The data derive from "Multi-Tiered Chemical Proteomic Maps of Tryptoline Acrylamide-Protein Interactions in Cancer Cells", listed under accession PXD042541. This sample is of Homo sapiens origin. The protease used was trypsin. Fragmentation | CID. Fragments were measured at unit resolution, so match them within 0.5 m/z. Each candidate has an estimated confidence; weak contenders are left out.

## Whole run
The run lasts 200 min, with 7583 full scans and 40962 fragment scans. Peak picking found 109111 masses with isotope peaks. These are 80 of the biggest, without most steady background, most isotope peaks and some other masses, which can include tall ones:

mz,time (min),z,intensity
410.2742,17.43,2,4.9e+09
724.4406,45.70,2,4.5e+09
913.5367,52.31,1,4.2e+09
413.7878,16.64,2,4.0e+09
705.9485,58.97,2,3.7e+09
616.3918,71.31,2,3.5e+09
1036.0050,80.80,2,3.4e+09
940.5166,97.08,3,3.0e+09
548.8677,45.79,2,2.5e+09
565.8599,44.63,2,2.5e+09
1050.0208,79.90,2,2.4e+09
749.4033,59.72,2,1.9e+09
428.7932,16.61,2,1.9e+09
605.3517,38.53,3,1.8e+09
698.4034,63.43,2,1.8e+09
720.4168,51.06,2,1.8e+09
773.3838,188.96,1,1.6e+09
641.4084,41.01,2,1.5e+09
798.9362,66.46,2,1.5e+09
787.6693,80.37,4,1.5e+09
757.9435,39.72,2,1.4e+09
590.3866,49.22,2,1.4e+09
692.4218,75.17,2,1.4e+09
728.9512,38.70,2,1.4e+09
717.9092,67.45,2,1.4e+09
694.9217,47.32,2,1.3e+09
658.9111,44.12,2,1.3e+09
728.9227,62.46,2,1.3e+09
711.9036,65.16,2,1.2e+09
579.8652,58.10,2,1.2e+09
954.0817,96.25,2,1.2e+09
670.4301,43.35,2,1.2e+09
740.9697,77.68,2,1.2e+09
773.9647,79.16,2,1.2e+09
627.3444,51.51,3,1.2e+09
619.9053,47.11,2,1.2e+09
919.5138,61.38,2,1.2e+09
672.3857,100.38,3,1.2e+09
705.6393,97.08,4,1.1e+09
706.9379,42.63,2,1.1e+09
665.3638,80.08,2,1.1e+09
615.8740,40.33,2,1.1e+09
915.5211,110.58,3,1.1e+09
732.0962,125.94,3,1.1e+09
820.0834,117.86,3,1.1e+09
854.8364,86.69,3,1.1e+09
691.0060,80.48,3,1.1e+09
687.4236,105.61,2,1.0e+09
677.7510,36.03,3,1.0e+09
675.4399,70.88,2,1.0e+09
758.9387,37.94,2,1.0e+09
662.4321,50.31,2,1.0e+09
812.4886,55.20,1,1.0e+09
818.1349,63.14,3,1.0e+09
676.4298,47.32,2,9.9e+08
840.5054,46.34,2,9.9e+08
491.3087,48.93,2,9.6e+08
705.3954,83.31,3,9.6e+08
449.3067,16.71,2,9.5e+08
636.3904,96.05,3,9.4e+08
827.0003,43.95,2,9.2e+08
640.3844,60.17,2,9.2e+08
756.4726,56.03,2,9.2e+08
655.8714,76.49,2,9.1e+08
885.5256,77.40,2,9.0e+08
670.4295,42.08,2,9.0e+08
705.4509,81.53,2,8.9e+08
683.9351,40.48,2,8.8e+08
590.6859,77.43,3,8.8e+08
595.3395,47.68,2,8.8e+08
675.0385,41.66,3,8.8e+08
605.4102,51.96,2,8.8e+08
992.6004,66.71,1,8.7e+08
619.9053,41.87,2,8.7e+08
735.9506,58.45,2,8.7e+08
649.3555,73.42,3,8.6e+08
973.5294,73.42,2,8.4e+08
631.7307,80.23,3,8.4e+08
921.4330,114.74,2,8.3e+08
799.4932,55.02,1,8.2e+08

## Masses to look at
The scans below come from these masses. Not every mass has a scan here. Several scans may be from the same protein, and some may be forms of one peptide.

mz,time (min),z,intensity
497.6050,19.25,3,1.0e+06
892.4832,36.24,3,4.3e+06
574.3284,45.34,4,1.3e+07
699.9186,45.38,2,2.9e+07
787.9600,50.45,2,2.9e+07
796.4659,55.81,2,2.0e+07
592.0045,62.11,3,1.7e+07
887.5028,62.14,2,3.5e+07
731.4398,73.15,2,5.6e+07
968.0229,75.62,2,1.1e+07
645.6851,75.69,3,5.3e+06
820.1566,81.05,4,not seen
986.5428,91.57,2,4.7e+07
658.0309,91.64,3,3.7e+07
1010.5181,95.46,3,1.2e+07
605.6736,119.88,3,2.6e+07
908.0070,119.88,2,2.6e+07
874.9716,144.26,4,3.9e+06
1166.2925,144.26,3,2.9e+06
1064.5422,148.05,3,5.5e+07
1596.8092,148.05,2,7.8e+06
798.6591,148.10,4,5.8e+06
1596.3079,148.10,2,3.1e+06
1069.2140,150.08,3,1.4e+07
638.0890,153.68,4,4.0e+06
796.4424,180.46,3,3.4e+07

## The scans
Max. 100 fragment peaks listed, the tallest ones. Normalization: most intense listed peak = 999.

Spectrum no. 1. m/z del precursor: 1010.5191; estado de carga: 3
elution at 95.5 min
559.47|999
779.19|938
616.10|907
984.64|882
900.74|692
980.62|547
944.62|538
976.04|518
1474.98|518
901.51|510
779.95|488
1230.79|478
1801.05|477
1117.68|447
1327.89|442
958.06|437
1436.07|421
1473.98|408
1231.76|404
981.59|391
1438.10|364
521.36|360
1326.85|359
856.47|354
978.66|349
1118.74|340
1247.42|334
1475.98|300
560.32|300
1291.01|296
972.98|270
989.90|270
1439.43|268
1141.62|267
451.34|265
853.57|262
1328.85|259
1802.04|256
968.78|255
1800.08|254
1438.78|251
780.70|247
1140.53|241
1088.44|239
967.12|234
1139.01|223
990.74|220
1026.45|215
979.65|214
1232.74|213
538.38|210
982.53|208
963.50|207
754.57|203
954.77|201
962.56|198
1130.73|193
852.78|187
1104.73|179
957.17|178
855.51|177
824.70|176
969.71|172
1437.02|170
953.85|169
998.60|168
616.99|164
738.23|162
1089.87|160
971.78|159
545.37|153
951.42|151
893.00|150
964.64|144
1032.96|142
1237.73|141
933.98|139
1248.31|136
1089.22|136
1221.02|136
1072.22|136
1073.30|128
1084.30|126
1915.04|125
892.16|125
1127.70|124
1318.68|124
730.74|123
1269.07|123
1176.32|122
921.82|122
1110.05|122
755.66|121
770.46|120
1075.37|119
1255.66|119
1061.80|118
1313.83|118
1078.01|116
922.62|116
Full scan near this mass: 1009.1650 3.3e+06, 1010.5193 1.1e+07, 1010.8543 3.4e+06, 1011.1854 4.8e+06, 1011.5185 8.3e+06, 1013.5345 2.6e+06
Peak annotations:
451.34,y1
538.38,y2
754.57,y4
855.51,y5
968.78,y6
1326.85,y9
1473.98,y10
1800.08,y13
900.74,y13(2+)
957.17,y14(2+)
1075.37,y16(2+)
521.36,b2
980.62,b6
1117.68,b7
559.47,b7(2+)
1230.79,b8
616.10,b8(2+)
1327.89,b9
779.19,b11(2+)
852.78,b12(2+)
1801.05,b13
1088.44,b16(2+)
1139.01,b17(2+)
962.56,b6-H2O
1237.73,b19-H2O(2+)
853.57,a5
755.66,y4 M+1
969.71,y6 M+1
981.59,b6 M+1
1118.74,b7 M+1
1231.76,b8 M+1
1328.85,b9 M+1
1802.04,b13 M+1
Top hit: [+304.2071]-TDVC[+57.0215]TVHLPNDFPTC[+57.0215]LTSESK[+304.2071] (very strong, 99%)

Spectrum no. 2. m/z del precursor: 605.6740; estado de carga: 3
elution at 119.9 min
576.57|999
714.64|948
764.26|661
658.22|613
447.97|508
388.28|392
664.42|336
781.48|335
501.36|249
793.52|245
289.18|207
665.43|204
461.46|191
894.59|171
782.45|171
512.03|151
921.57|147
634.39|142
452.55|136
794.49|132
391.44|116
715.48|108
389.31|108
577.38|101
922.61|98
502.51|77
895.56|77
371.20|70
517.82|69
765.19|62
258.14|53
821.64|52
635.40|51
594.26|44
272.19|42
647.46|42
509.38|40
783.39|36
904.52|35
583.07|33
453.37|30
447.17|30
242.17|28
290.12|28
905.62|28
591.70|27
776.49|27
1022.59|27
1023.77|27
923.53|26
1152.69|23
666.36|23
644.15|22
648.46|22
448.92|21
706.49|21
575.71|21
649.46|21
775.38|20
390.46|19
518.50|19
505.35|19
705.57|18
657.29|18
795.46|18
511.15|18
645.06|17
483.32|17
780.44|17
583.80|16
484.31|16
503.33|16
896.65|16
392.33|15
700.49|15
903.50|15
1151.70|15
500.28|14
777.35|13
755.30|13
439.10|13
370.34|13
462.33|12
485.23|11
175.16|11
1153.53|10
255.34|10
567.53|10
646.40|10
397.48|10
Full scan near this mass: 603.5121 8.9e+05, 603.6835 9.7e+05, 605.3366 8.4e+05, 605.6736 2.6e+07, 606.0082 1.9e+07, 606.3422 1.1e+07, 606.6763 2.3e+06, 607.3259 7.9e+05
Peak annotations:
289.18,y2
388.28,y3
501.36,y4
664.42,y5
793.52,y6
921.57,y7
461.46,y7(2+)
517.82,y8(2+)
634.39,b3
781.48,b4
391.44,b4(2+)
894.59,b5
447.97,b5(2+)
1022.59,b6
512.03,b6(2+)
1151.70,b7
576.57,b7(2+)
658.22,b8(2+)
714.64,b9(2+)
764.26,b10(2+)
272.19,y2-NH3
904.52,y7-NH3
389.31,y3 M+1
502.51,y4 M+1
635.40,b3 M+1
782.45,b4 M+1
794.49,y6 M+1
895.56,b5 M+1
922.61,y7 M+1
Top hit: [+304.2071]-TVEFLQEYIVNR (very strong, 99%)

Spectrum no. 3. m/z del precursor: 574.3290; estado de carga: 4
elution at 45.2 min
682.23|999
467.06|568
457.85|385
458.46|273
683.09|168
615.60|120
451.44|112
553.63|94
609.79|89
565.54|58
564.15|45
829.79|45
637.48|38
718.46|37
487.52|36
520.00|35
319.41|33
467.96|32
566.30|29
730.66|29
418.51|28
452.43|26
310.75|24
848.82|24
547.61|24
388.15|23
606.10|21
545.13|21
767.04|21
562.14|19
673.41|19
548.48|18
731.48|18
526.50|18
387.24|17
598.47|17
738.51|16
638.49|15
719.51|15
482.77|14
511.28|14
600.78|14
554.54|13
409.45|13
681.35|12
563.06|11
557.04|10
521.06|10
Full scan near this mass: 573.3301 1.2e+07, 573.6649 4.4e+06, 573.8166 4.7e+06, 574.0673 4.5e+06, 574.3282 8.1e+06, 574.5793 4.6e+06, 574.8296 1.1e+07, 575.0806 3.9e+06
Peak annotations:
451.44,y1
637.48,y2
319.41,y2(2+)
418.51,y4(2+)
467.06,y5(2+)
718.46,b6
682.23,b9(2+)
730.66,b10(2+)
829.79,b12(2+)
553.63,b12(3+)
609.79,b13-H2O(3+) or b13-NH3(3+)
452.43,y1 M+1
638.49,y2 M+1
719.51,b6 M+1
Top hit: FREGIDK[+304.2071]PDPPTWK[+304.2071] (weak, 60%) or other (weak, 40%)

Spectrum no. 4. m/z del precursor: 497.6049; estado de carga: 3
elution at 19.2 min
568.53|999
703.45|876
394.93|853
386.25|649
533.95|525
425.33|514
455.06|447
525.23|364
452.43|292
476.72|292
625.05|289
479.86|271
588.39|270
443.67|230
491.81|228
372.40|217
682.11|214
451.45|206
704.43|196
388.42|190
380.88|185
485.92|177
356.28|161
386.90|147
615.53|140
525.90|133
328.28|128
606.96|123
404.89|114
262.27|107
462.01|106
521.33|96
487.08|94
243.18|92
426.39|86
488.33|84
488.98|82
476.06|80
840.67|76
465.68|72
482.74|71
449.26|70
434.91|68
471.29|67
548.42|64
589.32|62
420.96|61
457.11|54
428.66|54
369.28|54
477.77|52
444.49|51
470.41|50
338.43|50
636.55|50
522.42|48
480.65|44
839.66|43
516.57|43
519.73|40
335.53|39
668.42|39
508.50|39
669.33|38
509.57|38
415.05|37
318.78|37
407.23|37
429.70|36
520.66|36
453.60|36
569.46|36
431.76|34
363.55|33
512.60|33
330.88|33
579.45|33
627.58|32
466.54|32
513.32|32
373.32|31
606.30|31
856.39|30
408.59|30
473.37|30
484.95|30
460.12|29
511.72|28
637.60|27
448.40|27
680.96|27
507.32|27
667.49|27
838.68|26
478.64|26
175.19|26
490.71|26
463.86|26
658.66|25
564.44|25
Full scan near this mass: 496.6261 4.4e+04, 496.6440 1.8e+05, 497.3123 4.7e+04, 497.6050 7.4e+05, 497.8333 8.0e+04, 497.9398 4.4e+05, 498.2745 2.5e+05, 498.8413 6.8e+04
Peak annotations:
175.19,y1
262.27,y2
425.33,y3
588.39,y4
703.45,y5
568.53,y6(2+)
625.05,y7(2+)
682.11,y8(2+)
455.06,y8(3+)
243.18,b3
356.28,b4
394.93,b5(2+)
452.43,b6(2+)
533.95,b7(2+)
615.53,b8(2+)
328.28,a4
491.81,prec-H2O(3+)
426.39,y3 M+1
589.32,y4 M+1
704.43,y5 M+1
Top hit: GANLK[+304.2071]DYYSR (very strong, 99%)

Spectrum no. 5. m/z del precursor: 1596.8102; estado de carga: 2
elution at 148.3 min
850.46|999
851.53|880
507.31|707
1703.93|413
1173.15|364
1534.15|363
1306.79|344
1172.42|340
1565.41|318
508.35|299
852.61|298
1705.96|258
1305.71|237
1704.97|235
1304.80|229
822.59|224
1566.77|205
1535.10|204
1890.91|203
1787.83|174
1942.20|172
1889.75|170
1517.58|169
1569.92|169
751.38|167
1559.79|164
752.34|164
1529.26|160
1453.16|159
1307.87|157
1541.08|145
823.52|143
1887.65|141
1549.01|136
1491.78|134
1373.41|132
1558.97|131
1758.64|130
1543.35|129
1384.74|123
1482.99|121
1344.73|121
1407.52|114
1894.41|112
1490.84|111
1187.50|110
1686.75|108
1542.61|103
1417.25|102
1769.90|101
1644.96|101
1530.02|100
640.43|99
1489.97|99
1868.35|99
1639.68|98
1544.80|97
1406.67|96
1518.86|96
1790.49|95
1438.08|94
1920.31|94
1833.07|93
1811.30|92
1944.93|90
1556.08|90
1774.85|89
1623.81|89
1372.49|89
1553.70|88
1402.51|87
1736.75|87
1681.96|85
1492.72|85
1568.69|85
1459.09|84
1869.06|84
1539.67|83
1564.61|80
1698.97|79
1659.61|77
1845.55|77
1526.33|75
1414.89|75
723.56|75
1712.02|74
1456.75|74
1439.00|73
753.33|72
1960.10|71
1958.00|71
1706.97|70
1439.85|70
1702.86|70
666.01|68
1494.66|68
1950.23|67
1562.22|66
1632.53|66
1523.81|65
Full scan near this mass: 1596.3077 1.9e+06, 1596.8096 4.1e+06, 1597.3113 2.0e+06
Peak annotations: none
Top hit: unknown

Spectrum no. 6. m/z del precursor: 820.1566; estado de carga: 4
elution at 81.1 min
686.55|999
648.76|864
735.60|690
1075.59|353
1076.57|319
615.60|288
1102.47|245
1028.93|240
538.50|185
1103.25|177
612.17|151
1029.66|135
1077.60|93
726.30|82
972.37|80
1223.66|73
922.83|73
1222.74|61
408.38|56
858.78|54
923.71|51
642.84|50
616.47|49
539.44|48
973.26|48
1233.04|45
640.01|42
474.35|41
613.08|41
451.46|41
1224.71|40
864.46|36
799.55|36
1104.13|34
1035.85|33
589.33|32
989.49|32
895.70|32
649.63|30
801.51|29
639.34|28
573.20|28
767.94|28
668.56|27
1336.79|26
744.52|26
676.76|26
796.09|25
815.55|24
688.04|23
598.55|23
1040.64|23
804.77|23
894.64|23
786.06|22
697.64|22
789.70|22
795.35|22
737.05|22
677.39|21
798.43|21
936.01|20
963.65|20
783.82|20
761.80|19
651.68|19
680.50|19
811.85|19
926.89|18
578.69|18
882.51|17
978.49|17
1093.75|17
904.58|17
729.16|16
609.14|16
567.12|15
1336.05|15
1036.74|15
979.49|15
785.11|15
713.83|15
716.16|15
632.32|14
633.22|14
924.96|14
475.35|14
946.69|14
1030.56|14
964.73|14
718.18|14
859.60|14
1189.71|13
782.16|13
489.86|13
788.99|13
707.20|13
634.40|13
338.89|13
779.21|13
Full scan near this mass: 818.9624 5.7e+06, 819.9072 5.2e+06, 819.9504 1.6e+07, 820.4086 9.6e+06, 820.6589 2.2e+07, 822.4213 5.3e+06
Peak annotations:
474.35,y4
589.33,y5
815.55,y7
1075.59,y9
538.50,y9(2+)
1222.74,y10
612.17,y10(2+)
858.78,b13(2+)
922.83,b14(2+)
615.60,b14(3+)
972.37,b15(2+)
648.76,b15(3+)
1028.93,b16(2+)
1102.47,b17(2+)
1029.66,b25-H2O(3+) or b25-NH3(3+)
475.35,y4 M+1
Top hit: [+304.2071]-ISHGHTYDASNLDQVLFPYPEDNGQR (very strong, 99%)

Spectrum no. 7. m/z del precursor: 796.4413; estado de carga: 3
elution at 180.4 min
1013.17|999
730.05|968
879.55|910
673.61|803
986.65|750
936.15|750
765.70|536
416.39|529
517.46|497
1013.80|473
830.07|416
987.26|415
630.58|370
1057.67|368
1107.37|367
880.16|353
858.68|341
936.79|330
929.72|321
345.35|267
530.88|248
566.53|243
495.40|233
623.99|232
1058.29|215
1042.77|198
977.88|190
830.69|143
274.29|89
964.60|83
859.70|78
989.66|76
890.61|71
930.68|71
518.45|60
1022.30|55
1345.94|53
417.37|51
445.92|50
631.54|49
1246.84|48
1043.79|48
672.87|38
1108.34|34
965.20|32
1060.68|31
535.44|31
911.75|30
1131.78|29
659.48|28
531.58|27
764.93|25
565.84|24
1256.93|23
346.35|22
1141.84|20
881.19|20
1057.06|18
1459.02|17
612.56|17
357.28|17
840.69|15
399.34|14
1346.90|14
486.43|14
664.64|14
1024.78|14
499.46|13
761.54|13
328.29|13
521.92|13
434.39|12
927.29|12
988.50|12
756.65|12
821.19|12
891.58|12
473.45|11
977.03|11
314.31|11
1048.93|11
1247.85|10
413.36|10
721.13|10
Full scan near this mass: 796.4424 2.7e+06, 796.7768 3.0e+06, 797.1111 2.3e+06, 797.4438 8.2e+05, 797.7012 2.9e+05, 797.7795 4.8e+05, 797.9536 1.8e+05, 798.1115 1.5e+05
Peak annotations:
274.29,y2
345.35,y3
416.39,y4
517.46,y5
630.58,y6
858.68,y8
929.72,y9
1042.77,y10
1141.84,y11
1256.93,y12
535.44,b2
890.61,b5
989.66,b6
495.40,b6(2+)
1060.68,b7
530.88,b7(2+)
1131.78,b8
566.53,b8(2+)
1246.84,b9
623.99,b9(2+)
1345.94,b10
673.61,b10(2+)
730.05,b11(2+)
765.70,b12(2+)
830.07,b13(2+)
879.55,b14(2+)
936.15,b15(2+)
986.65,b16(2+)
1022.30,b17(2+)
1057.67,b18(2+)
1107.37,b19(2+)
911.75,y9-H2O
1013.17,b17-H2O(2+)
977.88,y19(2+) or b16-H2O(2+)
417.37,y4 M+1
518.45,y5 M+1
631.54,y6 M+1
859.70,y8 M+1
891.58,b5 M+1
930.68,y9 M+1
1043.79,y10 M+1
1247.85,b9 M+1
1346.90,b10 M+1
Top hit: [+304.2071]-ETPEEVAADVLAEVITAAVR (very strong, 99%)

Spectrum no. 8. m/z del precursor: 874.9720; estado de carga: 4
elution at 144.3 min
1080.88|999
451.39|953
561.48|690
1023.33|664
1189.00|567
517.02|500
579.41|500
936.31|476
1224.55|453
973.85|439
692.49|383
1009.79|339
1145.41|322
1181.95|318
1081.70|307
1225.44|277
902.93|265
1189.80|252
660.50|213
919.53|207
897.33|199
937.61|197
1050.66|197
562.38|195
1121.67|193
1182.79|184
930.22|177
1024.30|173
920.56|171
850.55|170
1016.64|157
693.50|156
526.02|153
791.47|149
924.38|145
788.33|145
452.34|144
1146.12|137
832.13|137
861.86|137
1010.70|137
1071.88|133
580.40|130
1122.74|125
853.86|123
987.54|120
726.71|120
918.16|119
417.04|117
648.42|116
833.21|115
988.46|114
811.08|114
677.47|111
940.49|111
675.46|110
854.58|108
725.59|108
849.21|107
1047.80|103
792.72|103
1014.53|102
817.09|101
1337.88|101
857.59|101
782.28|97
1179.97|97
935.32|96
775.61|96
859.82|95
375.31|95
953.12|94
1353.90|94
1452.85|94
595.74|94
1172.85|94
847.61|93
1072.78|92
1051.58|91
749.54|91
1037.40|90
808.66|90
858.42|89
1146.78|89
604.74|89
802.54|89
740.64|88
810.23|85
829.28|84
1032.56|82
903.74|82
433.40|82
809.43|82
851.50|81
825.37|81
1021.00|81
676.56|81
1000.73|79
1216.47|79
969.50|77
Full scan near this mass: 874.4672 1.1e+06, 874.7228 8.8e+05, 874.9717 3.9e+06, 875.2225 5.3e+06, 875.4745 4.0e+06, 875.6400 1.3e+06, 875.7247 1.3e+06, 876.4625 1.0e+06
Peak annotations:
451.39,y1
579.41,y2
692.49,y3
791.47,y4
740.64,y10(2+)
918.16,y13(2+)
1023.33,y15(2+)
1080.88,y16(2+)
1145.41,y17(2+)
1189.00,y18(2+)
1224.55,y19(2+)
648.42,b3
749.54,b4
850.55,b5
937.61,b6
1050.66,b7
1121.67,b8
1452.85,b11
832.13,b13(2+)
953.12,b15(2+)
1009.79,b16(2+)
1146.12,b18(2+)
1181.95,b19(2+)
1353.90,b22(2+)
561.48,y2-H2O
675.46,y3-NH3
919.53,b6-H2O
1000.73,b16-H2O(2+)
433.40,b1 or y1-H2O
452.34,y1 M+1
580.40,y2 M+1
693.50,y3 M+1
851.50,b5 M+1
1051.58,b7 M+1
1122.74,b8 M+1
Top hit: [+304.2071]-QSQTTSIASEDPLQNLC[+57.0215]LASQEVLQK[+304.2071] (very strong, 99%)

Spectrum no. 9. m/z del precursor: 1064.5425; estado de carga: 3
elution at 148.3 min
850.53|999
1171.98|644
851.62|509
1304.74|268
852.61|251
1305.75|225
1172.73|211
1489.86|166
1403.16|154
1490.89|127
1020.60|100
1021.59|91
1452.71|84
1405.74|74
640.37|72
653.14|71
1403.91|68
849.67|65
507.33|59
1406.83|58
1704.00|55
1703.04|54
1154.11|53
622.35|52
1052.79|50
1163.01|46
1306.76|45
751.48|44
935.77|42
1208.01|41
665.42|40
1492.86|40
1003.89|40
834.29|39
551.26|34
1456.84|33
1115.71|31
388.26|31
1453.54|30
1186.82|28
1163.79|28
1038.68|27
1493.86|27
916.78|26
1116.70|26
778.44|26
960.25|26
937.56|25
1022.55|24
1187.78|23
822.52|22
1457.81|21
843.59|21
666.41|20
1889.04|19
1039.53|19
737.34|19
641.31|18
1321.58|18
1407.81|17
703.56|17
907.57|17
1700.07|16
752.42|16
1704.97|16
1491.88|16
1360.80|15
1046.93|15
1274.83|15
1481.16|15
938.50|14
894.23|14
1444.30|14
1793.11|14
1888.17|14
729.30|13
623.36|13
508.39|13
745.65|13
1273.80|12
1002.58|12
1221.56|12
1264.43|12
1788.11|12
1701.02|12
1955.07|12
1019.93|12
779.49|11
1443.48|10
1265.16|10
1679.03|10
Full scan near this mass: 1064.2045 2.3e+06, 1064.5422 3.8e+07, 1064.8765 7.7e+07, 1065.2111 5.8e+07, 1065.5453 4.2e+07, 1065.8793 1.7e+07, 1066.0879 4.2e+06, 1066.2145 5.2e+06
Peak annotations:
388.26,y4
551.26,y5
665.42,y6
778.44,y7
1021.59,y9
1304.74,y11
653.14,y11(2+)
1405.74,y12
1492.86,y13
1703.04,y15
916.78,y16(2+)
960.25,y17(2+)
1171.98,y22(2+)
507.33,b2
751.48,b4
1115.71,b8
1186.82,b9
1273.80,b10
1360.80,b11
1489.86,b12
1403.16,b23(2+)
1452.71,b24(2+)
822.52,a5
850.53,b5 or b14(2+)
508.39,b2 M+1
666.41,y6 M+1
752.42,b4 M+1
779.49,y7 M+1
1022.55,y9 M+1
1116.70,b8 M+1
1187.78,b9 M+1
1305.75,y11 M+1
1406.83,y12 M+1
1490.89,b12 M+1
1493.86,y13 M+1
1704.00,y15 M+1
Top hit: [+304.2071]-SDPFVPPAASSEPLSTPWNELNYVGGR (very strong, 99%)

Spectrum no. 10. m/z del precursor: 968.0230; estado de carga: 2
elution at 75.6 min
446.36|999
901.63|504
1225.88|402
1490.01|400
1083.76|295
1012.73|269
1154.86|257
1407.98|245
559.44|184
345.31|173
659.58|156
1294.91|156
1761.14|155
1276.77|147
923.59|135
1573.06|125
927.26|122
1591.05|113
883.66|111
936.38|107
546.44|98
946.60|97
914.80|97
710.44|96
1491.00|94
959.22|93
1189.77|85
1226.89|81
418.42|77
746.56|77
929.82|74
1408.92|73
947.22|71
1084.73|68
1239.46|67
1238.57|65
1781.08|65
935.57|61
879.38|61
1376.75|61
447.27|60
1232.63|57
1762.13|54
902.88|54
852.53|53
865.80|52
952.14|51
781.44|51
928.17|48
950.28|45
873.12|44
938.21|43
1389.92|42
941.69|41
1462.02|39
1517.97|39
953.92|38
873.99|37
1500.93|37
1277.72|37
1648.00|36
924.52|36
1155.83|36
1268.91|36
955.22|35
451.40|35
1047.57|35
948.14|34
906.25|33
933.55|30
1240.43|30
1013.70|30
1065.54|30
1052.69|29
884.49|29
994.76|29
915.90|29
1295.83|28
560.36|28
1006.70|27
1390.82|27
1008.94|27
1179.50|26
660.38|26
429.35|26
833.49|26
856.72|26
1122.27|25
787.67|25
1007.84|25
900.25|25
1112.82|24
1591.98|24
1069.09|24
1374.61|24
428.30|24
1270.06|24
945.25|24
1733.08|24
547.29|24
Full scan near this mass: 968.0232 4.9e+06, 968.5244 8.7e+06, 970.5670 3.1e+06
Peak annotations:
345.31,y3
446.36,y4
559.44,y5
710.44,y6
781.44,y7
852.53,y8
923.59,y9
1052.69,y10
1189.77,y11
1276.77,y12
1389.92,y13
1517.97,y14
418.42,b1
546.44,b2
659.58,b3
746.56,b4
883.66,b5
1012.73,b6
1083.76,b7
1154.86,b8
1225.88,b9
1376.75,b10
1490.01,b11
1591.05,b12
1648.00,b13
1761.14,b14
428.30,y4-H2O
429.35,y4-NH3
1500.93,y14-NH3
865.80,b5-H2O
994.76,b6-H2O
1573.06,b12-H2O
1733.08,a14
959.22,prec-H2O(2+)
447.27,y4 M+1
547.29,b2 M+1
560.36,y5 M+1
660.38,b3 M+1
884.49,b5 M+1
924.52,y9 M+1
1013.70,b6 M+1
1084.73,b7 M+1
1155.83,b8 M+1
1226.89,b9 M+1
1277.72,y12 M+1
1390.82,y13 M+1
1491.00,b11 M+1
1591.98,b12 M+1
1762.13,b14 M+1
Top hit: [+304.2071]-LQISHEAAAC[+47.9847]ITGLR (strong, 90%)

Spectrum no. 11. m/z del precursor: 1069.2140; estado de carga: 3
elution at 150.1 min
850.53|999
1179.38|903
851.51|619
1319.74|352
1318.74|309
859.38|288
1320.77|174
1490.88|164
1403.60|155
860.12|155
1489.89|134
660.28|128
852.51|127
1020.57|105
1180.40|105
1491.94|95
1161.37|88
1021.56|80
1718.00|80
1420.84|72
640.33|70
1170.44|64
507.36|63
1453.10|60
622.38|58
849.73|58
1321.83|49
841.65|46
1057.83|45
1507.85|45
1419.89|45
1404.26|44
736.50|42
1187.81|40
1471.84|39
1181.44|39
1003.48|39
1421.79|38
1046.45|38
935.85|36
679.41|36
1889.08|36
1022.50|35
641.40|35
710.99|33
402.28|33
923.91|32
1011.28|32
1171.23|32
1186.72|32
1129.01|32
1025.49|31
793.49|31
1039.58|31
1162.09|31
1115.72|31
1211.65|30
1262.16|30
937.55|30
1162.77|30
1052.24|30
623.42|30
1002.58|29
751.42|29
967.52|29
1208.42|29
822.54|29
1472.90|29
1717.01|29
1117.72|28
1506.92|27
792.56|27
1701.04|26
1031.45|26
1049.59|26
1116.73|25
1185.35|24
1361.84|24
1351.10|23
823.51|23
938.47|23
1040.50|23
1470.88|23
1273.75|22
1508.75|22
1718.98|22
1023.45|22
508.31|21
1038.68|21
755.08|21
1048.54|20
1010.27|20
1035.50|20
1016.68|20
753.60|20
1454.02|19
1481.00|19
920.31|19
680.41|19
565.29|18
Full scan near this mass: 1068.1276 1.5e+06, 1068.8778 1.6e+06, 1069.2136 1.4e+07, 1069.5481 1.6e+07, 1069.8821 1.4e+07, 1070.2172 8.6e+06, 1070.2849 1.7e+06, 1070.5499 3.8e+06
Against scan 9, the neutral mass is about 14.01 Da heavier. Shared peaks include scan 9's b2, b4, b8, b9, b10 and b12. Moved by the same mass: scan 9's y4 to 402.28, y5 to 565.29, y6 to 679.41, y7 to 792.56, y9 to 1035.50.
Peak annotations:
402.28,y4
565.29,y5
679.41,y6
792.56,y7
1035.50,y9
1318.74,y11
660.28,y11(2+)
1419.89,y12
1506.92,y13
1717.01,y15
859.38,y15(2+)
507.36,b2
751.42,b4
1115.72,b8
1186.72,b9
1273.75,b10
1489.89,b12
850.53,b5 or b14(2+)
508.31,b2 M+1
680.41,y6 M+1
1116.73,b8 M+1
Top hit: [+304.2071]-SDPFVPPAASSEPLSTPWNELNYVGGR[+14.0157] (strong, 85%) or other (very weak, 15%)

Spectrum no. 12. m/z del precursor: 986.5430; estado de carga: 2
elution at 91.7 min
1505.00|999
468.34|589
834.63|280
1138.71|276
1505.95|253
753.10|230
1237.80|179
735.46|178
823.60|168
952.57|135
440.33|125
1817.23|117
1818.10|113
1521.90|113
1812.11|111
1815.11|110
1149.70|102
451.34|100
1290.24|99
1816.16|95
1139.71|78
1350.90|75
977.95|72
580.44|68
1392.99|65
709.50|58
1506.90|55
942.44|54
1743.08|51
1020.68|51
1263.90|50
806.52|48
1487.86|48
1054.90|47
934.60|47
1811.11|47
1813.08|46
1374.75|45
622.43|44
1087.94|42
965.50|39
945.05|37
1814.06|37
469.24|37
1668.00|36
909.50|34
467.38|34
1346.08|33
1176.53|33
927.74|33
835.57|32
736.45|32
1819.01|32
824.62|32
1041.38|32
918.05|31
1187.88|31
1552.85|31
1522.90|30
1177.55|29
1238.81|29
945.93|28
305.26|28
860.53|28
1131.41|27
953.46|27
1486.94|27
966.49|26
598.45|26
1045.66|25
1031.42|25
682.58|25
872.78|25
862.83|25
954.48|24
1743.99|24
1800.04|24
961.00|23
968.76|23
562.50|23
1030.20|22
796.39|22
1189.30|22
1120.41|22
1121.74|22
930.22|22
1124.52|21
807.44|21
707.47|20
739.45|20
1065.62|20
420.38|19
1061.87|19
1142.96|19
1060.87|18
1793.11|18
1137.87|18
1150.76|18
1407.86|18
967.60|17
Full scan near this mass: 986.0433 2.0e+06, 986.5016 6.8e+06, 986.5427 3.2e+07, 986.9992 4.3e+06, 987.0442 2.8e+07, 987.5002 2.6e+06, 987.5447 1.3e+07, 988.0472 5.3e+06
Peak annotations:
451.34,y1
580.44,y2
709.50,y3
823.60,y4
952.57,y5
1138.71,y6
1237.80,y7
1350.90,y8
1505.00,y10
753.10,y10(2+)
468.34,b1
622.43,b3
735.46,b4
834.63,b5
1020.68,b6
1149.70,b7
1263.90,b8
1392.99,b9
1521.90,b10
562.50,y2-H2O
934.60,y5-H2O
1486.94,y10-H2O
1487.86,y10-NH3
1374.75,b9-H2O
440.33,a1
469.24,b1 M+1
736.45,b4 M+1
824.62,y4 M+1
835.57,b5 M+1
953.46,y5 M+1
1139.71,y6 M+1
1150.76,b7 M+1
1238.81,y7 M+1
1505.95,y10 M+1
1522.90,b10 M+1
Top hit: [+304.2071]-YPGLVWENEEK[+304.2071] (very strong, 99%)

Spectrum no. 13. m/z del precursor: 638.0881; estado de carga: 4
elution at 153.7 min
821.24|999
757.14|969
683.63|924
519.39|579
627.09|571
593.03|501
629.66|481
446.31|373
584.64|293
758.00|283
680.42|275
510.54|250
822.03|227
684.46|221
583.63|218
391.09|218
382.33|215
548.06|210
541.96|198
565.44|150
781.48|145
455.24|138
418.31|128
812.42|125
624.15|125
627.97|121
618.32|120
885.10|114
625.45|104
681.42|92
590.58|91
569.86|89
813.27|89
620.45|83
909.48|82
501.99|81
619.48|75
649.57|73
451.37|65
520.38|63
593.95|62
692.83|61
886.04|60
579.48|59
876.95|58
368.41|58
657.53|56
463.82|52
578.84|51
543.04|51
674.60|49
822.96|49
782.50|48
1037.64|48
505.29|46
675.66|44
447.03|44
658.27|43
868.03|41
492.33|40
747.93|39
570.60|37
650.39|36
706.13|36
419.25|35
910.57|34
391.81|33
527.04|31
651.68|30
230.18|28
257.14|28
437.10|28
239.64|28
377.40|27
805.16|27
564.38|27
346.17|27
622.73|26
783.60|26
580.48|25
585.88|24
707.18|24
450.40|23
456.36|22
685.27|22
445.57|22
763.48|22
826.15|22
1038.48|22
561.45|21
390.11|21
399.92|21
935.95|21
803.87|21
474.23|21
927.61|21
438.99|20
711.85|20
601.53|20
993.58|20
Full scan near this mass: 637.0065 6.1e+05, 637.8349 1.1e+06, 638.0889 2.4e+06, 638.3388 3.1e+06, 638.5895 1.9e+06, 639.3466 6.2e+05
Peak annotations:
583.63,y10(2+)
627.09,y11(2+)
683.63,y12(2+)
757.14,y13(2+)
821.24,y14(2+)
885.10,y15(2+)
590.58,y15(3+)
624.15,y16(3+)
418.31,b1
565.44,b2
680.42,b3
781.48,b4
909.48,b5
1037.64,b6
593.03,b7(2+)
419.25,b1 M+1
681.42,b3 M+1
782.50,b4 M+1
910.57,b5 M+1
1038.48,b6 M+1
Top hit: [+304.2071]-LFDTQQFLSELQAFAHHGR (very strong, 99%)

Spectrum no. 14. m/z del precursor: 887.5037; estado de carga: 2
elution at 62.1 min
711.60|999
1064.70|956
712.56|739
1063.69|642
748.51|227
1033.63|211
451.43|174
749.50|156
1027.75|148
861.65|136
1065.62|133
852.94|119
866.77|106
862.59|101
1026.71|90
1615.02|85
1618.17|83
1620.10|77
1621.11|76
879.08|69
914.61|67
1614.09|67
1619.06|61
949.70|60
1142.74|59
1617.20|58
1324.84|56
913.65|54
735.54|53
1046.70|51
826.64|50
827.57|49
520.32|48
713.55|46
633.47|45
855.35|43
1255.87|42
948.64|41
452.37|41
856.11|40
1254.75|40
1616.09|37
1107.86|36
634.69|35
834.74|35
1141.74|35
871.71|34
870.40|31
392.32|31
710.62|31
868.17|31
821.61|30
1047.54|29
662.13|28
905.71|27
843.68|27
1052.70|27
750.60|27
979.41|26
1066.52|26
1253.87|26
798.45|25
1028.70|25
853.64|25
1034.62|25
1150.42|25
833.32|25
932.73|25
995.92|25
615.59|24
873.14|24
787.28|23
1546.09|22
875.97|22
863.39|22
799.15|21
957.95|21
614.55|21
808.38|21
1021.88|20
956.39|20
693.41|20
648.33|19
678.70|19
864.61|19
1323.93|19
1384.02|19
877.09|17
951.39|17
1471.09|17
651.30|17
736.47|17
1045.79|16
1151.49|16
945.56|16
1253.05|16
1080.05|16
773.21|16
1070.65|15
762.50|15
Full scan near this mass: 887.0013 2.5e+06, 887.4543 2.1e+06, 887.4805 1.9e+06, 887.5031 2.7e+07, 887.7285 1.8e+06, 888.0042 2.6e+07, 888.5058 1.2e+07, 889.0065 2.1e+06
Peak annotations:
451.43,y1
614.55,y2
711.60,y3
826.64,y4
913.65,y5
1026.71,y6
1141.74,y7
1254.75,y8
392.32,b1
633.47,b3
748.51,b4
861.65,b5
948.64,b6
1063.69,b7
615.59,b3-H2O
843.68,b5-H2O
1046.70,b7-NH3
1142.74,b8-H2O
452.37,y1 M+1
1047.54,b7-NH3 M+1
Top hit: [+304.2071]-SQLDISDPYK[+304.2071] (very strong, 99%)

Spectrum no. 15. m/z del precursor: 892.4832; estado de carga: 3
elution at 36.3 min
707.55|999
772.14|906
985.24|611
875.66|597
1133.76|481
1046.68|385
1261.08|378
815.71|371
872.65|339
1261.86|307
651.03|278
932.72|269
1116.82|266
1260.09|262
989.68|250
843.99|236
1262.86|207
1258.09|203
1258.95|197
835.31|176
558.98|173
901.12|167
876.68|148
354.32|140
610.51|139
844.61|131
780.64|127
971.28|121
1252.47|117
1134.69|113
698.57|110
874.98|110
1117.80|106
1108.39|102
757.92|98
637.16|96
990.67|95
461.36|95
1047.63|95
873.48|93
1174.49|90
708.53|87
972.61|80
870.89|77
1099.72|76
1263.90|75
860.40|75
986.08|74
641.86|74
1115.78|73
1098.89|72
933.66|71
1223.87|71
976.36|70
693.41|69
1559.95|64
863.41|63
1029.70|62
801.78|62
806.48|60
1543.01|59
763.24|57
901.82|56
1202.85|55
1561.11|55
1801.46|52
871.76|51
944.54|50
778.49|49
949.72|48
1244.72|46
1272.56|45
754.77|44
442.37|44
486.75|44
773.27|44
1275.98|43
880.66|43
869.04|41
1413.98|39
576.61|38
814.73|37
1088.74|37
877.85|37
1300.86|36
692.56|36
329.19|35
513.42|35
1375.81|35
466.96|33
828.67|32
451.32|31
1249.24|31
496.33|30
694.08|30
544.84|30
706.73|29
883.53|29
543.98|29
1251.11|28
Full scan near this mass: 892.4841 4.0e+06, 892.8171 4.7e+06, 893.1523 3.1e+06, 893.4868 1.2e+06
Peak annotations:
329.19,y3
442.37,y4
513.42,y5
610.51,y6
707.55,y7
354.32,y7(2+)
778.49,y8
875.66,y9
932.72,y10
466.96,y10(2+)
989.68,y11
1046.68,y12
1133.76,y13
1375.81,y15
1559.95,y17
780.64,y17(2+)
1108.39,y25(2+)
461.36,b1
1116.82,b9
1300.86,b11
651.03,b11(2+)
1413.98,b12
1543.01,b13
772.14,b13(2+)
815.71,b14(2+)
872.65,b16(2+)
901.12,b17(2+)
949.72,b18(2+)
985.24,b19(2+)
1174.49,b23(2+)
1202.85,b24(2+)
835.31,b15-H2O(2+)
1088.74,a9
558.98,b9(2+) or y13-NH3(2+)
972.61,b7 or y11-NH3
708.53,y7 M+1
876.68,y9 M+1
933.66,y10 M+1
990.67,y11 M+1
1047.63,y12 M+1
1134.69,y13 M+1
1561.11,y17 M+1
Top hit: [+304.2071]-RPSQGAAGSPSLESGGGPAPPALGPR (very strong, 99%)

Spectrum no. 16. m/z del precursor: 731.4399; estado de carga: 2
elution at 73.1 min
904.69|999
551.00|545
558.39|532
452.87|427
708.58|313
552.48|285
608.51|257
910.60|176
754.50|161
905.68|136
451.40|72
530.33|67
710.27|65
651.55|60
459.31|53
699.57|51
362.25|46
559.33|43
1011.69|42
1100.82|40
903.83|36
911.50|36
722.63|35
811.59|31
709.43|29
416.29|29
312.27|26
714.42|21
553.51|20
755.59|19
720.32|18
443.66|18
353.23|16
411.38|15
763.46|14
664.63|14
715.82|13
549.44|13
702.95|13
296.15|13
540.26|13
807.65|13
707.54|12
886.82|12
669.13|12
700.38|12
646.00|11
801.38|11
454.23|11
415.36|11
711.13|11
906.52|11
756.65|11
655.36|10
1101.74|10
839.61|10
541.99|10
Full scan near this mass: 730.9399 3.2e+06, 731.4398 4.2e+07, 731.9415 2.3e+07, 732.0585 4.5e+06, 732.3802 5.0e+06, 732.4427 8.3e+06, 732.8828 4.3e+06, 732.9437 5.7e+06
Peak annotations:
451.40,y1
552.48,y2
651.55,y3
708.58,y4
904.69,y6
452.87,y6(2+)
1100.82,y8
551.00,y8(2+)
608.51,y9(2+)
362.25,b3
459.31,b4
558.39,b5
754.50,b7
811.59,b8
910.60,b9
1011.69,b10
530.33,a5
722.63,prec-H2O(2+)
553.51,y2 M+1
559.33,b5 M+1
709.43,y4 M+1
755.59,b7 M+1
905.68,y6 M+1
911.50,b9 M+1
1101.74,y8 M+1
Top hit: VFDPVPVGVTK[+304.2071] (very strong, 99%)

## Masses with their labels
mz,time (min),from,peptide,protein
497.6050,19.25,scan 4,GANLK[+304.2071]DYYSR,DHX9
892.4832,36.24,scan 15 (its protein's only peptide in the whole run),[+304.2071]-RPSQGAAGSPSLESGGGPAPPALGPR,CSF2RB (rests on one peptide)
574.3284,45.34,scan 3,FREGIDK[+304.2071]PDPPTWK[+304.2071] (uncertain),"IRF4, if the peptide is right"
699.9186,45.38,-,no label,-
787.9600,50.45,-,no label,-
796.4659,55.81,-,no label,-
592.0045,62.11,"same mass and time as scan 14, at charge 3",[+304.2071]-SQLDISDPYK[+304.2071],IRF4
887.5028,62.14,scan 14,[+304.2071]-SQLDISDPYK[+304.2071],IRF4
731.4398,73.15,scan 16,VFDPVPVGVTK[+304.2071],DHX9
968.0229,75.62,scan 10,[+304.2071]-LQISHEAAAC[+47.9847]ITGLR,DHX9
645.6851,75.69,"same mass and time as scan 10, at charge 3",[+304.2071]-LQISHEAAAC[+47.9847]ITGLR,DHX9
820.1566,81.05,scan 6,[+304.2071]-ISHGHTYDASNLDQVLFPYPEDNGQR,IRF4
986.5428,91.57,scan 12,[+304.2071]-YPGLVWENEEK[+304.2071],IRF4
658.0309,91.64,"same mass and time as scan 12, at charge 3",[+304.2071]-YPGLVWENEEK[+304.2071],IRF4
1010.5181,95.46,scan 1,[+304.2071]-TDVC[+57.0215]TVHLPNDFPTC[+57.0215]LTSESK[+304.2071],SCAF11
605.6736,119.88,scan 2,[+304.2071]-TVEFLQEYIVNR,AKAP8
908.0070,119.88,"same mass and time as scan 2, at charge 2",[+304.2071]-TVEFLQEYIVNR,AKAP8
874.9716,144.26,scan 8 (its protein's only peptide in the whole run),[+304.2071]-QSQTTSIASEDPLQNLC[+57.0215]LASQEVLQK[+304.2071],DTWD1 (rests on one peptide)
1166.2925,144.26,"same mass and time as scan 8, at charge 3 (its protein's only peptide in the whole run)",[+304.2071]-QSQTTSIASEDPLQNLC[+57.0215]LASQEVLQK[+304.2071],DTWD1 (rests on one peptide)
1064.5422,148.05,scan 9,[+304.2071]-SDPFVPPAASSEPLSTPWNELNYVGGR,AKAP8
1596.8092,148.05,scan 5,no label,-
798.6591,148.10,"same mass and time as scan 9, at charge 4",[+304.2071]-SDPFVPPAASSEPLSTPWNELNYVGGR,AKAP8
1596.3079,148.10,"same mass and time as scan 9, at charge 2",[+304.2071]-SDPFVPPAASSEPLSTPWNELNYVGGR,AKAP8
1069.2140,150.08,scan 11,[+304.2071]-SDPFVPPAASSEPLSTPWNELNYVGGR[+14.0157],AKAP8
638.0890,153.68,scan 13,[+304.2071]-LFDTQQFLSELQAFAHHGR,IRF4
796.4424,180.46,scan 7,[+304.2071]-ETPEEVAADVLAEVITAAVR,AKAP8

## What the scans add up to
- Scans 2, 7, 9 and 11: 3 peptides of A-kinase anchor protein 8 (AKAP8, O43823). These scans cover residues 207-233, 429-440 and 568-587 of its 692 residues.
- Scans 4, 10 and 16: 3 peptides of ATP-dependent RNA helicase A (DHX9, Q08211). These scans cover residues 142-151, 698-708 and 1090-1104 of its 1270 residues.
- Scans 6, 12, 13 and 14: 4 peptides of Interferon regulatory factor 4 (IRF4, Q15306). These scans cover residues 37-47, 114-123, 276-301 and 358-376 of its 451 residues. Scan 3 may belong here too.